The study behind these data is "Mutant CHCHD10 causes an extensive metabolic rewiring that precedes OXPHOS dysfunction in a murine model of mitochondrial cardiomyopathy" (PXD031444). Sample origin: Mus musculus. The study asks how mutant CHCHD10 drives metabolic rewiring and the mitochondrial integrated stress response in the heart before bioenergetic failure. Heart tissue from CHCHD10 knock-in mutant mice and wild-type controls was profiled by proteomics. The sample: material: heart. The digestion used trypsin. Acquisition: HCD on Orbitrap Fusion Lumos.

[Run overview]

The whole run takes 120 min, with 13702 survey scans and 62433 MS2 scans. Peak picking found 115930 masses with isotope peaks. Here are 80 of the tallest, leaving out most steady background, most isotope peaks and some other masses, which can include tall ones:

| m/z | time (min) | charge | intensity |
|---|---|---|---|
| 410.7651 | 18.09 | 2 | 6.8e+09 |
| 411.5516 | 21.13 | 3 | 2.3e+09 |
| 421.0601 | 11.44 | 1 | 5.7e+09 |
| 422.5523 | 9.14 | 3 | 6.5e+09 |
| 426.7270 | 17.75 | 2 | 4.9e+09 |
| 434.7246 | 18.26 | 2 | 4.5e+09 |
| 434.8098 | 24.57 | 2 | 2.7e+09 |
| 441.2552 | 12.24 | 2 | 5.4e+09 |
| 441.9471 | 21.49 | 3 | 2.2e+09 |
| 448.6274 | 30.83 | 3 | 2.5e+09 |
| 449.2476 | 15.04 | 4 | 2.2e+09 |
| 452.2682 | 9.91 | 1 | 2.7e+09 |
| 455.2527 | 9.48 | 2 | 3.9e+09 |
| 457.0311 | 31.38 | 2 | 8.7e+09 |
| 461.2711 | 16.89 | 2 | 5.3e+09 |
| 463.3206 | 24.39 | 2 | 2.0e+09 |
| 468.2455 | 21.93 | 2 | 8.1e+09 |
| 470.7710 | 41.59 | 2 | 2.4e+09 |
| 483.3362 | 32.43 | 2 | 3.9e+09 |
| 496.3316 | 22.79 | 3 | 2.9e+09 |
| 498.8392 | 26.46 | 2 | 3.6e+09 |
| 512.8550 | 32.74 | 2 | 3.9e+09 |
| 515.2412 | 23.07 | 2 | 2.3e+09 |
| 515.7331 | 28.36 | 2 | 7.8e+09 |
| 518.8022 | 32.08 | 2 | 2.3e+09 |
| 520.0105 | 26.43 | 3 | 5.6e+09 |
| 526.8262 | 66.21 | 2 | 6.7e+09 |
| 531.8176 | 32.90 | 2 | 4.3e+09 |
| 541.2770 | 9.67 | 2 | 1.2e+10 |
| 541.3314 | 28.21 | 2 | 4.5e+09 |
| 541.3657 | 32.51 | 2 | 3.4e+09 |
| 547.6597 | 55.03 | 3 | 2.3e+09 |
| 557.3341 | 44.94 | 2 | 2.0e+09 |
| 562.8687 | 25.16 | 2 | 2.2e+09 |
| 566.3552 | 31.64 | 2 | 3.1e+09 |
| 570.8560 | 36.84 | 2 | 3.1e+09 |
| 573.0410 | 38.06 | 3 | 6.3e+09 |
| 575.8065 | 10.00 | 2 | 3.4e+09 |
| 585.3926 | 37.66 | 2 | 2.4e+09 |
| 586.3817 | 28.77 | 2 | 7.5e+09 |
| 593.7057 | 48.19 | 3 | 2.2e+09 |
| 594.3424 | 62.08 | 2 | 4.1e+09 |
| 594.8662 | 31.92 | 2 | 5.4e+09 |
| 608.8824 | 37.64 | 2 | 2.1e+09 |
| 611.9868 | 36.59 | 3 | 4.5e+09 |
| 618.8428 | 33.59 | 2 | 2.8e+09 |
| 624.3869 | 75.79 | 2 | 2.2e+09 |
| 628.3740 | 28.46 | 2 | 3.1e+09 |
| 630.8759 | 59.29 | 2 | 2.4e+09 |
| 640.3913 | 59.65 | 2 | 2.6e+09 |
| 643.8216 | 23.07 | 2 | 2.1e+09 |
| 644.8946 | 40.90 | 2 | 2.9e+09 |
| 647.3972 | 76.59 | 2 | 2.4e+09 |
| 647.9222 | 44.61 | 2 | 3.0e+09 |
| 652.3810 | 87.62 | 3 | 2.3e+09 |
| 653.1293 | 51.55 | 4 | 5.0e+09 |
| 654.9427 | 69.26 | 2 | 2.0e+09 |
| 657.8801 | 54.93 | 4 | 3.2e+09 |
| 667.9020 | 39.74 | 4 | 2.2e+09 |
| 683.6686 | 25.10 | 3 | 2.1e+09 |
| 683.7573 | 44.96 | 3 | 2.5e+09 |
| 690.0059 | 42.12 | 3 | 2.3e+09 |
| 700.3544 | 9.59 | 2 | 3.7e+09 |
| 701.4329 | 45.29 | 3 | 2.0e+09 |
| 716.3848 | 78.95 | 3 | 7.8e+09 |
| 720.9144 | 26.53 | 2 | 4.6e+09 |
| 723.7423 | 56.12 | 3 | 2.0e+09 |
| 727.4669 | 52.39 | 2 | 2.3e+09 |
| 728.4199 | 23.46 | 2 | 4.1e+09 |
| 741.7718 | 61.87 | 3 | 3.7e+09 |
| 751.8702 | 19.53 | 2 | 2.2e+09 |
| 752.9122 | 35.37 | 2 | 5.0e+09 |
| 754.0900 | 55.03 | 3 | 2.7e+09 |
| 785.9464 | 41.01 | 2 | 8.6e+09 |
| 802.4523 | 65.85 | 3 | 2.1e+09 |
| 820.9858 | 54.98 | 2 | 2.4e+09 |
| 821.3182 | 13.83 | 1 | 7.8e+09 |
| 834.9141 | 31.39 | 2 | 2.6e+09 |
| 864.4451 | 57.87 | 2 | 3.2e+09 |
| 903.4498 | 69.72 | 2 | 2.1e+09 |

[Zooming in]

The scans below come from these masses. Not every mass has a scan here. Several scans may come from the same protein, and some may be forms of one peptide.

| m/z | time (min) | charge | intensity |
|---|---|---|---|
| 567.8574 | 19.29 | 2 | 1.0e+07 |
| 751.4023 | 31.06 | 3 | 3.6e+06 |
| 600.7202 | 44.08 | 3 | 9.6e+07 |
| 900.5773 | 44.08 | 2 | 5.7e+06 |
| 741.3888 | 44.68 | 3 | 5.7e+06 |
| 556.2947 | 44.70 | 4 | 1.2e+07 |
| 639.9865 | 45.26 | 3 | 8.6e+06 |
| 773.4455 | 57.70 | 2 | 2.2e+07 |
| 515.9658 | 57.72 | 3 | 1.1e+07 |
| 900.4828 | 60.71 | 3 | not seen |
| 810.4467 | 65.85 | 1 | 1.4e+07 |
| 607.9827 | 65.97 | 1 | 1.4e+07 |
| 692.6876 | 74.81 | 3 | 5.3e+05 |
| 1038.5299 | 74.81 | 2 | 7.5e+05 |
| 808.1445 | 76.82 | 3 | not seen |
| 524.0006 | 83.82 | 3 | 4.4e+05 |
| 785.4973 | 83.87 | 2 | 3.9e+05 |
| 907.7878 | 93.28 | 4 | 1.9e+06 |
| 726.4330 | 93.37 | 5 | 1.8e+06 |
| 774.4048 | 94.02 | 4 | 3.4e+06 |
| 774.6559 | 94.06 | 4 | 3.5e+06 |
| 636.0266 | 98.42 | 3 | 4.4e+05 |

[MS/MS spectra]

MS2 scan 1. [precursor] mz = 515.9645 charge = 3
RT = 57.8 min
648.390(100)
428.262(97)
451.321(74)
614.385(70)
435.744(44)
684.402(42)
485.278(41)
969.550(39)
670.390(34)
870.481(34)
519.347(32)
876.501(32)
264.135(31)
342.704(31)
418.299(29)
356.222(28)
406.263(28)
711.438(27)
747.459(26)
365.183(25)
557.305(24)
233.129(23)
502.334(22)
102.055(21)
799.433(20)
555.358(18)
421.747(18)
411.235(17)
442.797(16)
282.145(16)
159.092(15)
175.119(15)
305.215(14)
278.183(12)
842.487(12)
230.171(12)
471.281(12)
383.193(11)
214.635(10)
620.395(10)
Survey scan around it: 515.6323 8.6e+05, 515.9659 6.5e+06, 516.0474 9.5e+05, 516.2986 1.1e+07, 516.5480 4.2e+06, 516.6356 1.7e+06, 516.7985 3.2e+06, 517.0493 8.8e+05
Labelled peaks: {"y1 +R": 175.119, "y4 +PGV": 428.262, "y4^2+": 214.635, "y5 +E": 557.305, "y6 +I": 670.390, "y7 +E": 799.433, "b1 +(+304.21)-T": 406.263, "b2 +L": 519.347, "b3 +E": 648.390, "b4 +V": 747.459, "b5 +E": 876.501, "y4-NH3": 411.235, "a3": 620.395, "int(EPGV)": 383.193, "Imm-E": 102.055, "intact tag": 305.215}
Proposed peptide: (+304.21)-TLEVEIEPGVR, probability 99%
From: DnaJ homolog subfamily B member 11 (Dnajb11, Q99KV1)
Likely also present: (+304.21)-IHEWVPPSTPYK(+304.21), charge 4, m/z 516.30; its peaks: y1 451.321, b2 555.358, y2 614.385, b3 684.402, y3 711.438, b4 870.481, b5 969.550

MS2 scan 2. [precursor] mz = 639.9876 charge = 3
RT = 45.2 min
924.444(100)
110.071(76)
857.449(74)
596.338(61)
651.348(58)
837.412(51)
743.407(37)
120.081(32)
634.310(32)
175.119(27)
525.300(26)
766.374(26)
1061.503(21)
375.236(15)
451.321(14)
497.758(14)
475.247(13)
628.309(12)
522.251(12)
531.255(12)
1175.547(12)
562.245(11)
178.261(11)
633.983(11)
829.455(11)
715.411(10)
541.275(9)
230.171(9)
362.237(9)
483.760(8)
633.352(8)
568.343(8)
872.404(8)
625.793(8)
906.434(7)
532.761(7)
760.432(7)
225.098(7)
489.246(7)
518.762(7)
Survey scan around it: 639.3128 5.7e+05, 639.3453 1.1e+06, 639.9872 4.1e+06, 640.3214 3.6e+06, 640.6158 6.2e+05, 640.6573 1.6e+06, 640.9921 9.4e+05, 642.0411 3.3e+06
Labelled peaks: {"y1 +R": 175.119, "y3 +TV": 375.236, "y5 +FE": 651.348, "y6 +D": 766.374, "y7 +A": 837.412, "y8 +S": 924.444, "y9 +H": 1061.503, "y9^2+": 531.255, "y10 +N": 1175.547, "b1 +(+304.21)-G": 362.237, "b2 +Y": 525.300, "b3 +A": 596.338, "b4 +F": 743.407, "b5 +N": 857.449, "b6^2+ +H": 497.758, "b7^2+ +S": 541.275, "b9^2+ +AD": 634.310, "y8-H2O": 906.434, "y9-H2O^2+": 522.251, "b6-NH3^2+": 489.246, "b7-NH3^2+": 532.761, "b9-NH3^2+": 625.793, "a3": 568.343, "a4": 715.411, "a5": 829.455, "p-H2O^3+": 633.983, "int(HS)": 225.098, "Imm-H": 110.071, "Imm-F": 120.081}
Proposed peptide: (+304.21)-GYAFNHSADFETVR, probability 99%
From: Actin-related protein 2 (Actr2, P61161)

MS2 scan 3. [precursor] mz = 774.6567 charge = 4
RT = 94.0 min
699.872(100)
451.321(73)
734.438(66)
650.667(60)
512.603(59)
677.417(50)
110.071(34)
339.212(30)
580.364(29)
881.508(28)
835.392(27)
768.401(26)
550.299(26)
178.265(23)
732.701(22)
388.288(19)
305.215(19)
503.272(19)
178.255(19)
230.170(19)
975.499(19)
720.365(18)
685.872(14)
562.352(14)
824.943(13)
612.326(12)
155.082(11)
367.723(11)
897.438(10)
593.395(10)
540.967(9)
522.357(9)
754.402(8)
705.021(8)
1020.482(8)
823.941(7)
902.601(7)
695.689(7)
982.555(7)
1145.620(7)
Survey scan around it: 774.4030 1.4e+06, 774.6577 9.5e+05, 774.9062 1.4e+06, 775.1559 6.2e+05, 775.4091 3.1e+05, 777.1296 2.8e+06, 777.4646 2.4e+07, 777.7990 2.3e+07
Labelled peaks: {"y1 +K(+304.21)": 451.321, "y2 +E": 580.364, "y3 +P": 677.417, "y3^2+": 339.212, "y4 +G": 734.438, "y4^2+": 367.723, "y5 +F": 881.508, "y6 +T": 982.555, "y7 +Y": 1145.620, "b3 +(+304.21)-NWD": 720.365, "b4 +D": 835.392, "b6^2+ +MK(+304.21)": 699.872, "b7^2+ +H": 768.401, "b7^3+": 512.603, "b8^2+ +L": 824.943, "b8^3+": 550.299, "b9^3+ +W": 612.326, "b10^2+ +D": 975.499, "b10^3+": 650.667, "b11^3+ +Y": 705.021, "y2-H2O": 562.352, "int(GP)": 155.082, "Imm-H": 110.071, "intact tag": 305.215}
Proposed peptide: (+304.21)-NWDDMK(+304.21)HLWDYTFGPEK(+304.21) isolated at M+1, probability 99%
From: Actin-related protein 2 (Actr2, P61161)

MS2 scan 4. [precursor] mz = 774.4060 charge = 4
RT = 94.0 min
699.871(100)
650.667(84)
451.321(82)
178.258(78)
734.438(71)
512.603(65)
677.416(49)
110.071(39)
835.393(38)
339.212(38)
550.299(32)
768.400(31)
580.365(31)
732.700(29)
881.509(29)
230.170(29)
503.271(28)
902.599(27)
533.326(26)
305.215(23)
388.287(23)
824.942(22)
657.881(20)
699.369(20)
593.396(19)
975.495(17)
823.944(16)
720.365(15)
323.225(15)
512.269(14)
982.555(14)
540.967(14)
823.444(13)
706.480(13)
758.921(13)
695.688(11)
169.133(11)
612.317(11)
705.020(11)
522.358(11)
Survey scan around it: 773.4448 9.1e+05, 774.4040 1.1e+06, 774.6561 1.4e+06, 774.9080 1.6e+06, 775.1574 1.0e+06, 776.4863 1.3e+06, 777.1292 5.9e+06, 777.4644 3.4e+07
Labelled peaks: {"y1 +K(+304.21)": 451.321, "y2 +E": 580.365, "y3 +P": 677.416, "y3^2+": 339.212, "y4 +G": 734.438, "y5 +F": 881.509, "y6 +T": 982.555, "b3 +(+304.21)-NWD": 720.365, "b4 +D": 835.393, "b6^2+ +MK(+304.21)": 699.871, "b7^2+ +H": 768.400, "b7^3+": 512.603, "b8^2+ +L": 824.942, "b8^3+": 550.299, "b10^2+ +WD": 975.495, "b10^3+": 650.667, "b11^3+ +Y": 705.020, "Imm-H": 110.071, "intact tag": 305.215}
Proposed peptide: (+304.21)-NWDDMK(+304.21)HLWDYTFGPEK(+304.21), probability 99%
From: Actin-related protein 2 (Actr2, P61161)

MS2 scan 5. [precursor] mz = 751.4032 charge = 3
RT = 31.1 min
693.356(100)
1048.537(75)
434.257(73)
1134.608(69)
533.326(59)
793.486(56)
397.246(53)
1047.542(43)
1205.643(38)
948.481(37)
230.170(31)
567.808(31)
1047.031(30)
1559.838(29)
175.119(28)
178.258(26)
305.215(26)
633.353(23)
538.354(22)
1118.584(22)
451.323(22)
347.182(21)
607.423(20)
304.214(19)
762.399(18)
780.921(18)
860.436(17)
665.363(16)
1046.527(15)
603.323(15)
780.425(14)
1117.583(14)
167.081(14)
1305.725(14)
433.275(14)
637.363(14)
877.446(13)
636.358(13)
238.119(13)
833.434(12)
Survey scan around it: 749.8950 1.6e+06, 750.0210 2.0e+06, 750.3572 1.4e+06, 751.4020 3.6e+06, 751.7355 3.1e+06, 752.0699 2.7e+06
Labelled peaks: {"y1 +R": 175.119, "y2 +K(+304.21)": 607.423, "y2^2+": 304.214, "y4 +GE": 793.486, "y4^2+": 397.246, "y7 +PED": 1134.608, "y7^2+": 567.808, "y8 +A": 1205.643, "y8^2+": 603.323, "y12": 1559.838, "y12^2+": 780.425, "y13^2+ +C(+57.02)": 860.436, "b1 +(+304.21)-E": 434.257, "b2 +V": 533.326, "b3 +C(+57.02)": 693.356, "b5 +PS": 877.446, "b6 +A": 948.481, "b7 +V": 1047.542, "b8 +A": 1118.584, "y7-NH3": 1117.583, "a3": 665.363, "intact tag": 305.215, "y12^2+ isotope": 780.921}
Proposed peptide: (+304.21)-EVC(+57.02)PSAVAPEDGEK(+304.21)R, probability 99%
From: Autophagy protein 5 (Atg5, Q99J83)

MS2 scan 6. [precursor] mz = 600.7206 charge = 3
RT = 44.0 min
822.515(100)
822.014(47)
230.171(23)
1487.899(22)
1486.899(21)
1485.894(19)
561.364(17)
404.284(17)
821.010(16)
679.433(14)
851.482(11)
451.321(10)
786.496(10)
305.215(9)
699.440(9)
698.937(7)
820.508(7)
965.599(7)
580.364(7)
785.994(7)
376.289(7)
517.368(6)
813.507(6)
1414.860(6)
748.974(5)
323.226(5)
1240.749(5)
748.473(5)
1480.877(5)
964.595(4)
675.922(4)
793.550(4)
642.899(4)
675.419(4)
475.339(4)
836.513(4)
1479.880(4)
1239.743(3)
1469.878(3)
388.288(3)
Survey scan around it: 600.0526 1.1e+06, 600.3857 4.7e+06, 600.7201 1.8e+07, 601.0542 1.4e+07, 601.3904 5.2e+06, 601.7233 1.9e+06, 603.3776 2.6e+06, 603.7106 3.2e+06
Labelled peaks: {"y1 +K(+304.21)": 451.321, "y2 +E": 580.364, "y3 +V": 679.433, "y5 +GD": 851.482, "y7^2+ +LK(+304.21)": 698.937, "b1 +(+304.21)-V": 404.284, "b2 +L": 517.368, "b3^2+ +K(+304.21)": 475.339, "b5^2+ +GD": 561.364, "b7^2+ +VE": 675.419, "a1": 376.289, "intact tag": 305.215, "b7^2+ isotope": 675.922, "y7^2+ isotope": 699.440}
Proposed peptide: (+304.21)-VLK(+304.21)GDVEK(+304.21), probability 99%
From: Actin-related protein 2 (Actr2, P61161)

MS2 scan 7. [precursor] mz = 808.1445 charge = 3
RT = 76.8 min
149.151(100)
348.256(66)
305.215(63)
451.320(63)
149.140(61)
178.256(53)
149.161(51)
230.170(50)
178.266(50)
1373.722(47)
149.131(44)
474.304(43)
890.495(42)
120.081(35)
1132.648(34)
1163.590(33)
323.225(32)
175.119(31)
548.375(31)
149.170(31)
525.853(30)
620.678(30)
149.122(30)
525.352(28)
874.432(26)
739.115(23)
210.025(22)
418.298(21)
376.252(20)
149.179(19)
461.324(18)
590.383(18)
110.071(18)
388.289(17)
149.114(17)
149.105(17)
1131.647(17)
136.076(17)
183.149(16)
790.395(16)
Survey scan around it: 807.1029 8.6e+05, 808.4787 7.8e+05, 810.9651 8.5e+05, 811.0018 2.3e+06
Labelled peaks: {"y1 +R": 175.119, "y4 +VLS": 474.304, "y8": 890.495, "y11 +SAD": 1163.590, "y13 +PL": 1373.722, "b1 +(+304.21)-A": 376.252, "b3^2+ +LK(+304.21)": 461.324, "b4^2+ +Q": 525.352, "a1": 348.256, "intact tag": 305.215, "b4^2+ isotope": 525.853}
Proposed peptide: (+304.21)-ALK(+304.21)QPLSADTLSDVLSR, probability 90%
From: FRY like transcription coactivator (Fryl, F8VQ05)

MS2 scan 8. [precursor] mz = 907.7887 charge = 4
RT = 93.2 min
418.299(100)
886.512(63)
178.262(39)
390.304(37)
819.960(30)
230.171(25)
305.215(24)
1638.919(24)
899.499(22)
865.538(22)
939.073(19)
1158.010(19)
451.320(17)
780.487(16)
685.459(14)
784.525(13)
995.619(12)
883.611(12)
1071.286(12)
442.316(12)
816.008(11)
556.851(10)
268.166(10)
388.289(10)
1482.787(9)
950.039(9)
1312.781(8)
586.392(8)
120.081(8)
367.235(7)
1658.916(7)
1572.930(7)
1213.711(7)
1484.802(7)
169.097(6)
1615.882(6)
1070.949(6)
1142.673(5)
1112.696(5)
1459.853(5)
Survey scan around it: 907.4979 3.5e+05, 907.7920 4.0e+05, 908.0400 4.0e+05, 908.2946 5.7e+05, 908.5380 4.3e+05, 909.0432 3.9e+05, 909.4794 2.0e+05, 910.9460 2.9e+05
Labelled peaks: {"y1 +K(+304.21)": 451.320, "y2^2+ +K(+304.21)": 442.316, "y4 +ND": 1112.696, "y4^2+": 556.851, "y9": 1638.919, "y9^2+": 819.960, "y11^2+ +FI": 950.039, "y21^3+": 1070.949, "b1 +(+304.21)-I": 418.299, "b3 +PA": 586.392, "b4 +V": 685.459, "b5 +V": 784.525, "b9^2+": 780.487, "b10^2+ +A": 816.008, "b11^2+ +V": 865.538, "b12^2+ +F": 939.073, "b13^2+ +I": 995.619, "a1": 390.304, "int(PA)": 169.097, "int(PAV)": 268.166, "int(PAVV)": 367.235, "Imm-F": 120.081, "intact tag": 305.215, "y21^3+ isotope": 1071.286}
Proposed peptide: (+304.21)-IPAVVVEK(+304.21)DAVFIPAGWDNDK(+304.21)K(+304.21), probability 99%
From: Cytoplasmic dynein 1 light intermediate chain 1 (Dync1li1, Q8R1Q8)

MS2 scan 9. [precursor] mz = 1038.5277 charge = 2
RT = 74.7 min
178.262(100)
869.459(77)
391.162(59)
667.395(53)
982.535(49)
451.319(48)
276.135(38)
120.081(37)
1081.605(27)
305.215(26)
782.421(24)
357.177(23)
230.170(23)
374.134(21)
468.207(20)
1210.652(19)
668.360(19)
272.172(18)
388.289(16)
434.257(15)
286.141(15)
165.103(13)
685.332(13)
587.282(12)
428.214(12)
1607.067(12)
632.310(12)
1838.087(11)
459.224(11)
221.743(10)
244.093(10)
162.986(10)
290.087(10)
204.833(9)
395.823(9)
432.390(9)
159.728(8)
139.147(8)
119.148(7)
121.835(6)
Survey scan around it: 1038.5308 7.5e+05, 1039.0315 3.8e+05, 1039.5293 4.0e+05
Labelled peaks: {"y1 +K(+304.21)": 451.319, "y3 +SE": 667.395, "y4 +D": 782.421, "y5 +S": 869.459, "y6 +L": 982.535, "y7 +V": 1081.605, "y8 +E": 1210.652, "b2 +FQ": 276.135, "b3 +D": 391.162, "b6 +LGA": 632.310, "b3-NH3": 374.134, "b7-H2O": 685.332, "int(QD)": 244.093, "int(DLG)": 286.141, "int(QDL)": 357.177, "Imm-F": 120.081, "intact tag": 305.215}
Proposed peptide: FQDLGAAYEVLSDSEK(+304.21), probability 99%
From: DnaJ homolog subfamily B member 11 (Dnajb11, Q99KV1)

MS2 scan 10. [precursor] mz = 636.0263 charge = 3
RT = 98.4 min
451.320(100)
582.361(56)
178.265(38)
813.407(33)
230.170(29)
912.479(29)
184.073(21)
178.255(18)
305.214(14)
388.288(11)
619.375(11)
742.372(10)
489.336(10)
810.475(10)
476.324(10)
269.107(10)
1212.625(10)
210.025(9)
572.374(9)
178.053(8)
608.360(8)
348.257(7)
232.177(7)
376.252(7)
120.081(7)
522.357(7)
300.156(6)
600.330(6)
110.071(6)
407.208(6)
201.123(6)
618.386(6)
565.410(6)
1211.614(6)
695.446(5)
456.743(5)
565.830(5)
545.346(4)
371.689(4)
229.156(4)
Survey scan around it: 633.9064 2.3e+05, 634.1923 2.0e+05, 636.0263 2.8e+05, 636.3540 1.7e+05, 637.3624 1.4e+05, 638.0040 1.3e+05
Labelled peaks: {"y1 +K(+304.21)": 451.320, "y2 +M": 582.361, "y3 +I": 695.446, "y4 +D": 810.475, "b2 +HM": 269.107, "b7": 742.372, "b7^2+": 371.689, "b8 +A": 813.407, "b8^2+": 407.208, "b9 +V": 912.479, "b9^2+": 456.743, "int(LAD)": 300.156, "Imm-H": 110.071, "Imm-F": 120.081, "intact tag": 305.214}
Proposed peptide: HMVFLGGAVLADIMK(+304.21), probability 99%
From: Actin-related protein 2 (Actr2, P61161)

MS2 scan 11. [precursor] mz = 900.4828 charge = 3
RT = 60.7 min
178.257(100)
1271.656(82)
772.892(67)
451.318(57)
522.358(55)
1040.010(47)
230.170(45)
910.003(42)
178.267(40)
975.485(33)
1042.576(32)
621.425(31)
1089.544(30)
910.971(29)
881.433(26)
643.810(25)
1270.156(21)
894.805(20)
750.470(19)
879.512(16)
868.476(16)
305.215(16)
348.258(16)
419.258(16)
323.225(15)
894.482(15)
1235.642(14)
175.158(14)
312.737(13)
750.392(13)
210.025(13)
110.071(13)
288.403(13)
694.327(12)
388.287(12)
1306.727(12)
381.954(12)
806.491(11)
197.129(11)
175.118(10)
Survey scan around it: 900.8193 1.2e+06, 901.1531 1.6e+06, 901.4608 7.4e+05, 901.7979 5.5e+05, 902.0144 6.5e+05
Labelled peaks: {"y1 +K(+304.21)": 451.318, "y2 +A": 522.358, "y3 +V": 621.425, "y4 +E": 750.470, "y5 +E": 879.512, "y6 +Y": 1042.576, "y12^2+": 910.003, "b1 +(+304.21)-N": 419.258, "b5": 881.433, "b10^2+": 772.892, "b12^2+ +IY": 910.971, "b13^2+ +E": 975.485, "b14^2+ +E": 1040.010, "b15^2+ +V": 1089.544, "b8-NH3^2+": 643.810, "p-H2O^3+": 894.482, "p-NH3^3+": 894.805, "Imm-H": 110.071, "intact tag": 305.215}
Proposed peptide: (+304.21)-NAEFDRHEIQIYEEVAK(+304.21), probability 99%
From: Protein PALS2 (Pals2, Q9JLB0)

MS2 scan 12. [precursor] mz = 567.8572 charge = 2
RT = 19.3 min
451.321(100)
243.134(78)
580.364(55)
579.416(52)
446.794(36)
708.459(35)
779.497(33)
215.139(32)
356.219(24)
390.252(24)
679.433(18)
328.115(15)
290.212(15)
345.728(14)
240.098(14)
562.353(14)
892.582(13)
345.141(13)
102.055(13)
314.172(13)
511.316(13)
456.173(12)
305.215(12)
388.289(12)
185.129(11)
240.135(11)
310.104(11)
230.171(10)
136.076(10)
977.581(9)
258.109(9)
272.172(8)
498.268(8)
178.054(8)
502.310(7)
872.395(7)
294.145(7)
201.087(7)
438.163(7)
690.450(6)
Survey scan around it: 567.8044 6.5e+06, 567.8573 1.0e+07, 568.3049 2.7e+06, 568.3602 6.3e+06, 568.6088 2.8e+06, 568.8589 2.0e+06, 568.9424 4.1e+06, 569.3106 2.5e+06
Labelled peaks: {"y1 +K(+304.21)": 451.321, "y4 +SVA": 708.459, "b2 +(+42.01)-GT": 201.087, "b3 +L": 314.172, "y4-H2O": 690.450, "y4-H2O^2+": 345.728, "intact tag": 305.215}
Proposed peptide: (+42.01)-GTLLSVAK(+304.21), probability 55%
From: Myb/SANT-like DNA-binding domain-containing protein (Zscan29, Q8BGW7), if the peptide is right

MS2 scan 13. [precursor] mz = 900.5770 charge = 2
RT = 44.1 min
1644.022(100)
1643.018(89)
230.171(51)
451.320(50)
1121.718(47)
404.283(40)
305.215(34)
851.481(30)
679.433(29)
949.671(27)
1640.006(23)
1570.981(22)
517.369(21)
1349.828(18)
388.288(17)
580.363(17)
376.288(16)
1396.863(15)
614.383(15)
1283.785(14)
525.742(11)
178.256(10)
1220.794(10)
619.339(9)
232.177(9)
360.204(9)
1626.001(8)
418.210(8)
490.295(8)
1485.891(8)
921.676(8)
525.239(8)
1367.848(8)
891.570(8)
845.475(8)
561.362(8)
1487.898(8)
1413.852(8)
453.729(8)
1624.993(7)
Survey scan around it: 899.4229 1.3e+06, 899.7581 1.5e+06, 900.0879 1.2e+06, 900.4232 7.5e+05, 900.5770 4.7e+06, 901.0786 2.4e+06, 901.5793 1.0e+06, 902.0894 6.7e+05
The same neutral mass as scan 6, in a different charge state and at about the same time. Recurring here: scan 6's b1, b2, b5^2+, y1, y2, y3 and y5.
Labelled peaks: {"y1 +K(+304.21)": 451.320, "y2 +E": 580.363, "y3 +V": 679.433, "y5 +GD": 851.481, "y6 +K(+304.21)": 1283.785, "y7 +L": 1396.863, "b1 +(+304.21)-V": 404.283, "b2 +L": 517.369, "b3 +K(+304.21)": 949.671, "b5 +GD": 1121.718, "b5^2+": 561.362, "b6 +V": 1220.794, "b7 +E": 1349.828, "a1": 376.288, "a3": 921.676, "p-H2O^2+": 891.570, "intact tag": 305.215}
Proposed peptide: (+304.21)-VLK(+304.21)GDVEK(+304.21), probability 99%
From: Actin-related protein 2 (Actr2, P61161)

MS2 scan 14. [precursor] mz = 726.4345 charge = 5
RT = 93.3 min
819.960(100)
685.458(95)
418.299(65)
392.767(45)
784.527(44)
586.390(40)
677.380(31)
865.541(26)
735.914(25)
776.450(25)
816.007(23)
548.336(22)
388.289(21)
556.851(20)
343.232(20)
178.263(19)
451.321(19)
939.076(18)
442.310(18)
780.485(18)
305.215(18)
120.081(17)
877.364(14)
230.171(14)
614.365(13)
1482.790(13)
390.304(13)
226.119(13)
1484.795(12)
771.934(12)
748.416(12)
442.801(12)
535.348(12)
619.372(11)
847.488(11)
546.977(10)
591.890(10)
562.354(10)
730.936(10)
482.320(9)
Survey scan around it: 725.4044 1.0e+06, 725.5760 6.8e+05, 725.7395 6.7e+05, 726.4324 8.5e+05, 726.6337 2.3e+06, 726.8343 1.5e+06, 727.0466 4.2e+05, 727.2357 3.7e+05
The same neutral mass as scan 8, at another charge and at about the same time. Recurring here: scan 8's b5, b9^2+, b10^2+, b11^2+, b12^2+, y1, y4^2+ and y9^2+.
Labelled peaks: {"y1 +K(+304.21)": 451.321, "y4^2+ +NDK(+304.21)": 556.851, "y5^2+ +D": 614.365, "y7^2+ +GW": 735.914, "y9^2+ +PA": 819.960, "y9^3+": 546.977, "b1 +(+304.21)-I": 418.299, "b3 +PA": 586.390, "b4 +V": 685.458, "b5 +V": 784.527, "b9^2+": 780.485, "b10^2+ +A": 816.007, "b11^2+ +V": 865.541, "b12^2+ +F": 939.076, "y4-NH3^2+": 548.336, "a1": 390.304, "int(PAG)": 226.119, "int(EK(+304.21))": 562.354, "int(K(+304.21)DA)": 619.372, "int(EK(+304.21)D)": 677.380, "int(EK(+304.21)DA)": 748.416, "int(VEK(+304.21)D)": 776.450, "Imm-F": 120.081, "intact tag": 305.215}
Proposed peptide: (+304.21)-IPAVVVEK(+304.21)DAVFIPAGWDNDK(+304.21)K(+304.21), probability 99%
From: Cytoplasmic dynein 1 light intermediate chain 1 (Dync1li1, Q8R1Q8)

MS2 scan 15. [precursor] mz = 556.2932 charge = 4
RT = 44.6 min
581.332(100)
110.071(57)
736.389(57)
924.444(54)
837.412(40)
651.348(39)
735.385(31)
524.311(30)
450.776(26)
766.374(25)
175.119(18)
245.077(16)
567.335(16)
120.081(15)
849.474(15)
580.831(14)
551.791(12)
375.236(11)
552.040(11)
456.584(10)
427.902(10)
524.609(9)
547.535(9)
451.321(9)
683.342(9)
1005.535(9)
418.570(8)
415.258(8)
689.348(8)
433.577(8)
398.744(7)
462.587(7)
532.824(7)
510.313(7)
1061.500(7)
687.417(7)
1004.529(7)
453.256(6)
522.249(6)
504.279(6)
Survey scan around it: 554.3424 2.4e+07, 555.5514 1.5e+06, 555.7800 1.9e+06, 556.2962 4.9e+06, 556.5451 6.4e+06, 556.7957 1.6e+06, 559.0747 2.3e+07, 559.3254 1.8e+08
Compared with scan 2, this peptide measures about 304.20 Da heavier. The peaks in common include that scan's y1, y3, y5, y6, y7, y8 and y9.
Labelled peaks: {"y1 +R": 175.119, "y3 +TV": 375.236, "y4 +E": 504.279, "y5 +F": 651.348, "y6 +D": 766.374, "y7 +A": 837.412, "y8 +S": 924.444, "y9 +H": 1061.500, "y9-H2O^2+": 522.249, "p-H2O^4+": 551.791, "p-NH3^4+": 552.040, "Imm-H": 110.071, "Imm-F": 120.081}
Proposed peptide: LLLLRGYAFNHSADFETVR, probability 90%
From: Actin-related protein 2 (Actr2, P61161)

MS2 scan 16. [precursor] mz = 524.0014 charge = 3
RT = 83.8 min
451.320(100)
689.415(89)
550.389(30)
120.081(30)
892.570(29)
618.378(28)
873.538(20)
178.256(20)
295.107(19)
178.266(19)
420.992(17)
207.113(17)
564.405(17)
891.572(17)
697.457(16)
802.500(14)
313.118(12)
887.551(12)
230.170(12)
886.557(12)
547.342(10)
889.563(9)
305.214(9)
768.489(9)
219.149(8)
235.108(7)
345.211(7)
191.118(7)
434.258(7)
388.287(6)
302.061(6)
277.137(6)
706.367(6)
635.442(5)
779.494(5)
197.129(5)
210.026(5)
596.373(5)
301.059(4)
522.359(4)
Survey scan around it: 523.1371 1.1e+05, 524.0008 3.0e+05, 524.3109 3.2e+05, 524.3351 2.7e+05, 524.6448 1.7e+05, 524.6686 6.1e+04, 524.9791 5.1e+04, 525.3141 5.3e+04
Labelled peaks: {"y1 +K(+304.21)": 451.320, "y2 +V": 550.389, "y3 +F": 697.457, "y4 +A": 768.489, "b1 +(+304.21)-E": 434.258, "b2 +L": 547.342, "b3 +A": 618.378, "b4 +A": 689.415, "b5 +I": 802.500, "b6 +A": 873.538, "Imm-F": 120.081, "intact tag": 305.214}
Proposed peptide: (+304.21)-ELAAIAFVK(+304.21), probability 99%
From: FHF complex subunit HOOK interacting protein 2A (Fhip2a, Q8CDM8) (or a close relative)

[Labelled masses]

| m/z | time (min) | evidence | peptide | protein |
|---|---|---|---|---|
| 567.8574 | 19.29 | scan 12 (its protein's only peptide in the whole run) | (+42.01)-GTLLSVAK(+304.21) (uncertain) | Zscan29, if the peptide is right (rests on one peptide) |
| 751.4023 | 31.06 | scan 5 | (+304.21)-EVC(+57.02)PSAVAPEDGEK(+304.21)R | Atg5 |
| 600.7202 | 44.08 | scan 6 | (+304.21)-VLK(+304.21)GDVEK(+304.21) | Actr2 |
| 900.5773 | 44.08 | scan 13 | (+304.21)-VLK(+304.21)GDVEK(+304.21) | Actr2 |
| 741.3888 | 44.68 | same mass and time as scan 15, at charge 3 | LLLLRGYAFNHSADFETVR | Actr2 |
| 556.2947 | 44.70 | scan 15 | LLLLRGYAFNHSADFETVR | Actr2 |
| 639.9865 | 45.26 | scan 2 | (+304.21)-GYAFNHSADFETVR | Actr2 |
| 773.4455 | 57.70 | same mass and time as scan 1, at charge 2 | (+304.21)-TLEVEIEPGVR | Dnajb11 |
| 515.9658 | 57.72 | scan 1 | (+304.21)-TLEVEIEPGVR | Dnajb11 |
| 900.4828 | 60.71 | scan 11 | (+304.21)-NAEFDRHEIQIYEEVAK(+304.21) | Pals2 |
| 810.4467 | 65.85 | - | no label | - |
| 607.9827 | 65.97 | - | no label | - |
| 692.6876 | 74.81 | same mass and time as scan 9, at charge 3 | FQDLGAAYEVLSDSEK(+304.21) | Dnajb11 |
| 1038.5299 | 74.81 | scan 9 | FQDLGAAYEVLSDSEK(+304.21) | Dnajb11 |
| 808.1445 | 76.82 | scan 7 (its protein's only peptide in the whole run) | (+304.21)-ALK(+304.21)QPLSADTLSDVLSR | Fryl (rests on one peptide) |
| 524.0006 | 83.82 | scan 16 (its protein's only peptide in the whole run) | (+304.21)-ELAAIAFVK(+304.21) | Fhip2a (or a close relative) (rests on one peptide) |
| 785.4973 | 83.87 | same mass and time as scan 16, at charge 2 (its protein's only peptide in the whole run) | (+304.21)-ELAAIAFVK(+304.21) | Fhip2a (or a close relative) (rests on one peptide) |
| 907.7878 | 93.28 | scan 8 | (+304.21)-IPAVVVEK(+304.21)DAVFIPAGWDNDK(+304.21)K(+304.21) | Dync1li1 |
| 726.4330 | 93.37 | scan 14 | (+304.21)-IPAVVVEK(+304.21)DAVFIPAGWDNDK(+304.21)K(+304.21) | Dync1li1 |
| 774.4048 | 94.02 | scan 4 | (+304.21)-NWDDMK(+304.21)HLWDYTFGPEK(+304.21) | Actr2 |
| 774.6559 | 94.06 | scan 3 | (+304.21)-NWDDMK(+304.21)HLWDYTFGPEK(+304.21) isolated at M+1 | Actr2 |
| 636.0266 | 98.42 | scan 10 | HMVFLGGAVLADIMK(+304.21) | Actr2 |

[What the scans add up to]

- Scans 1 and 9: 2 peptides of DnaJ homolog subfamily B member 11 (Dnajb11, Q99KV1). These scans cover residues 67-82 and 207-217 of its 358 residues.
- Scans 2, 3, 4, 6, 10, 13 and 15: 5 peptides of Actin-related protein 2 (Actr2, P61161). These scans cover residues 81-97, 196-214, 329-336 and 352-366 of its 394 residues.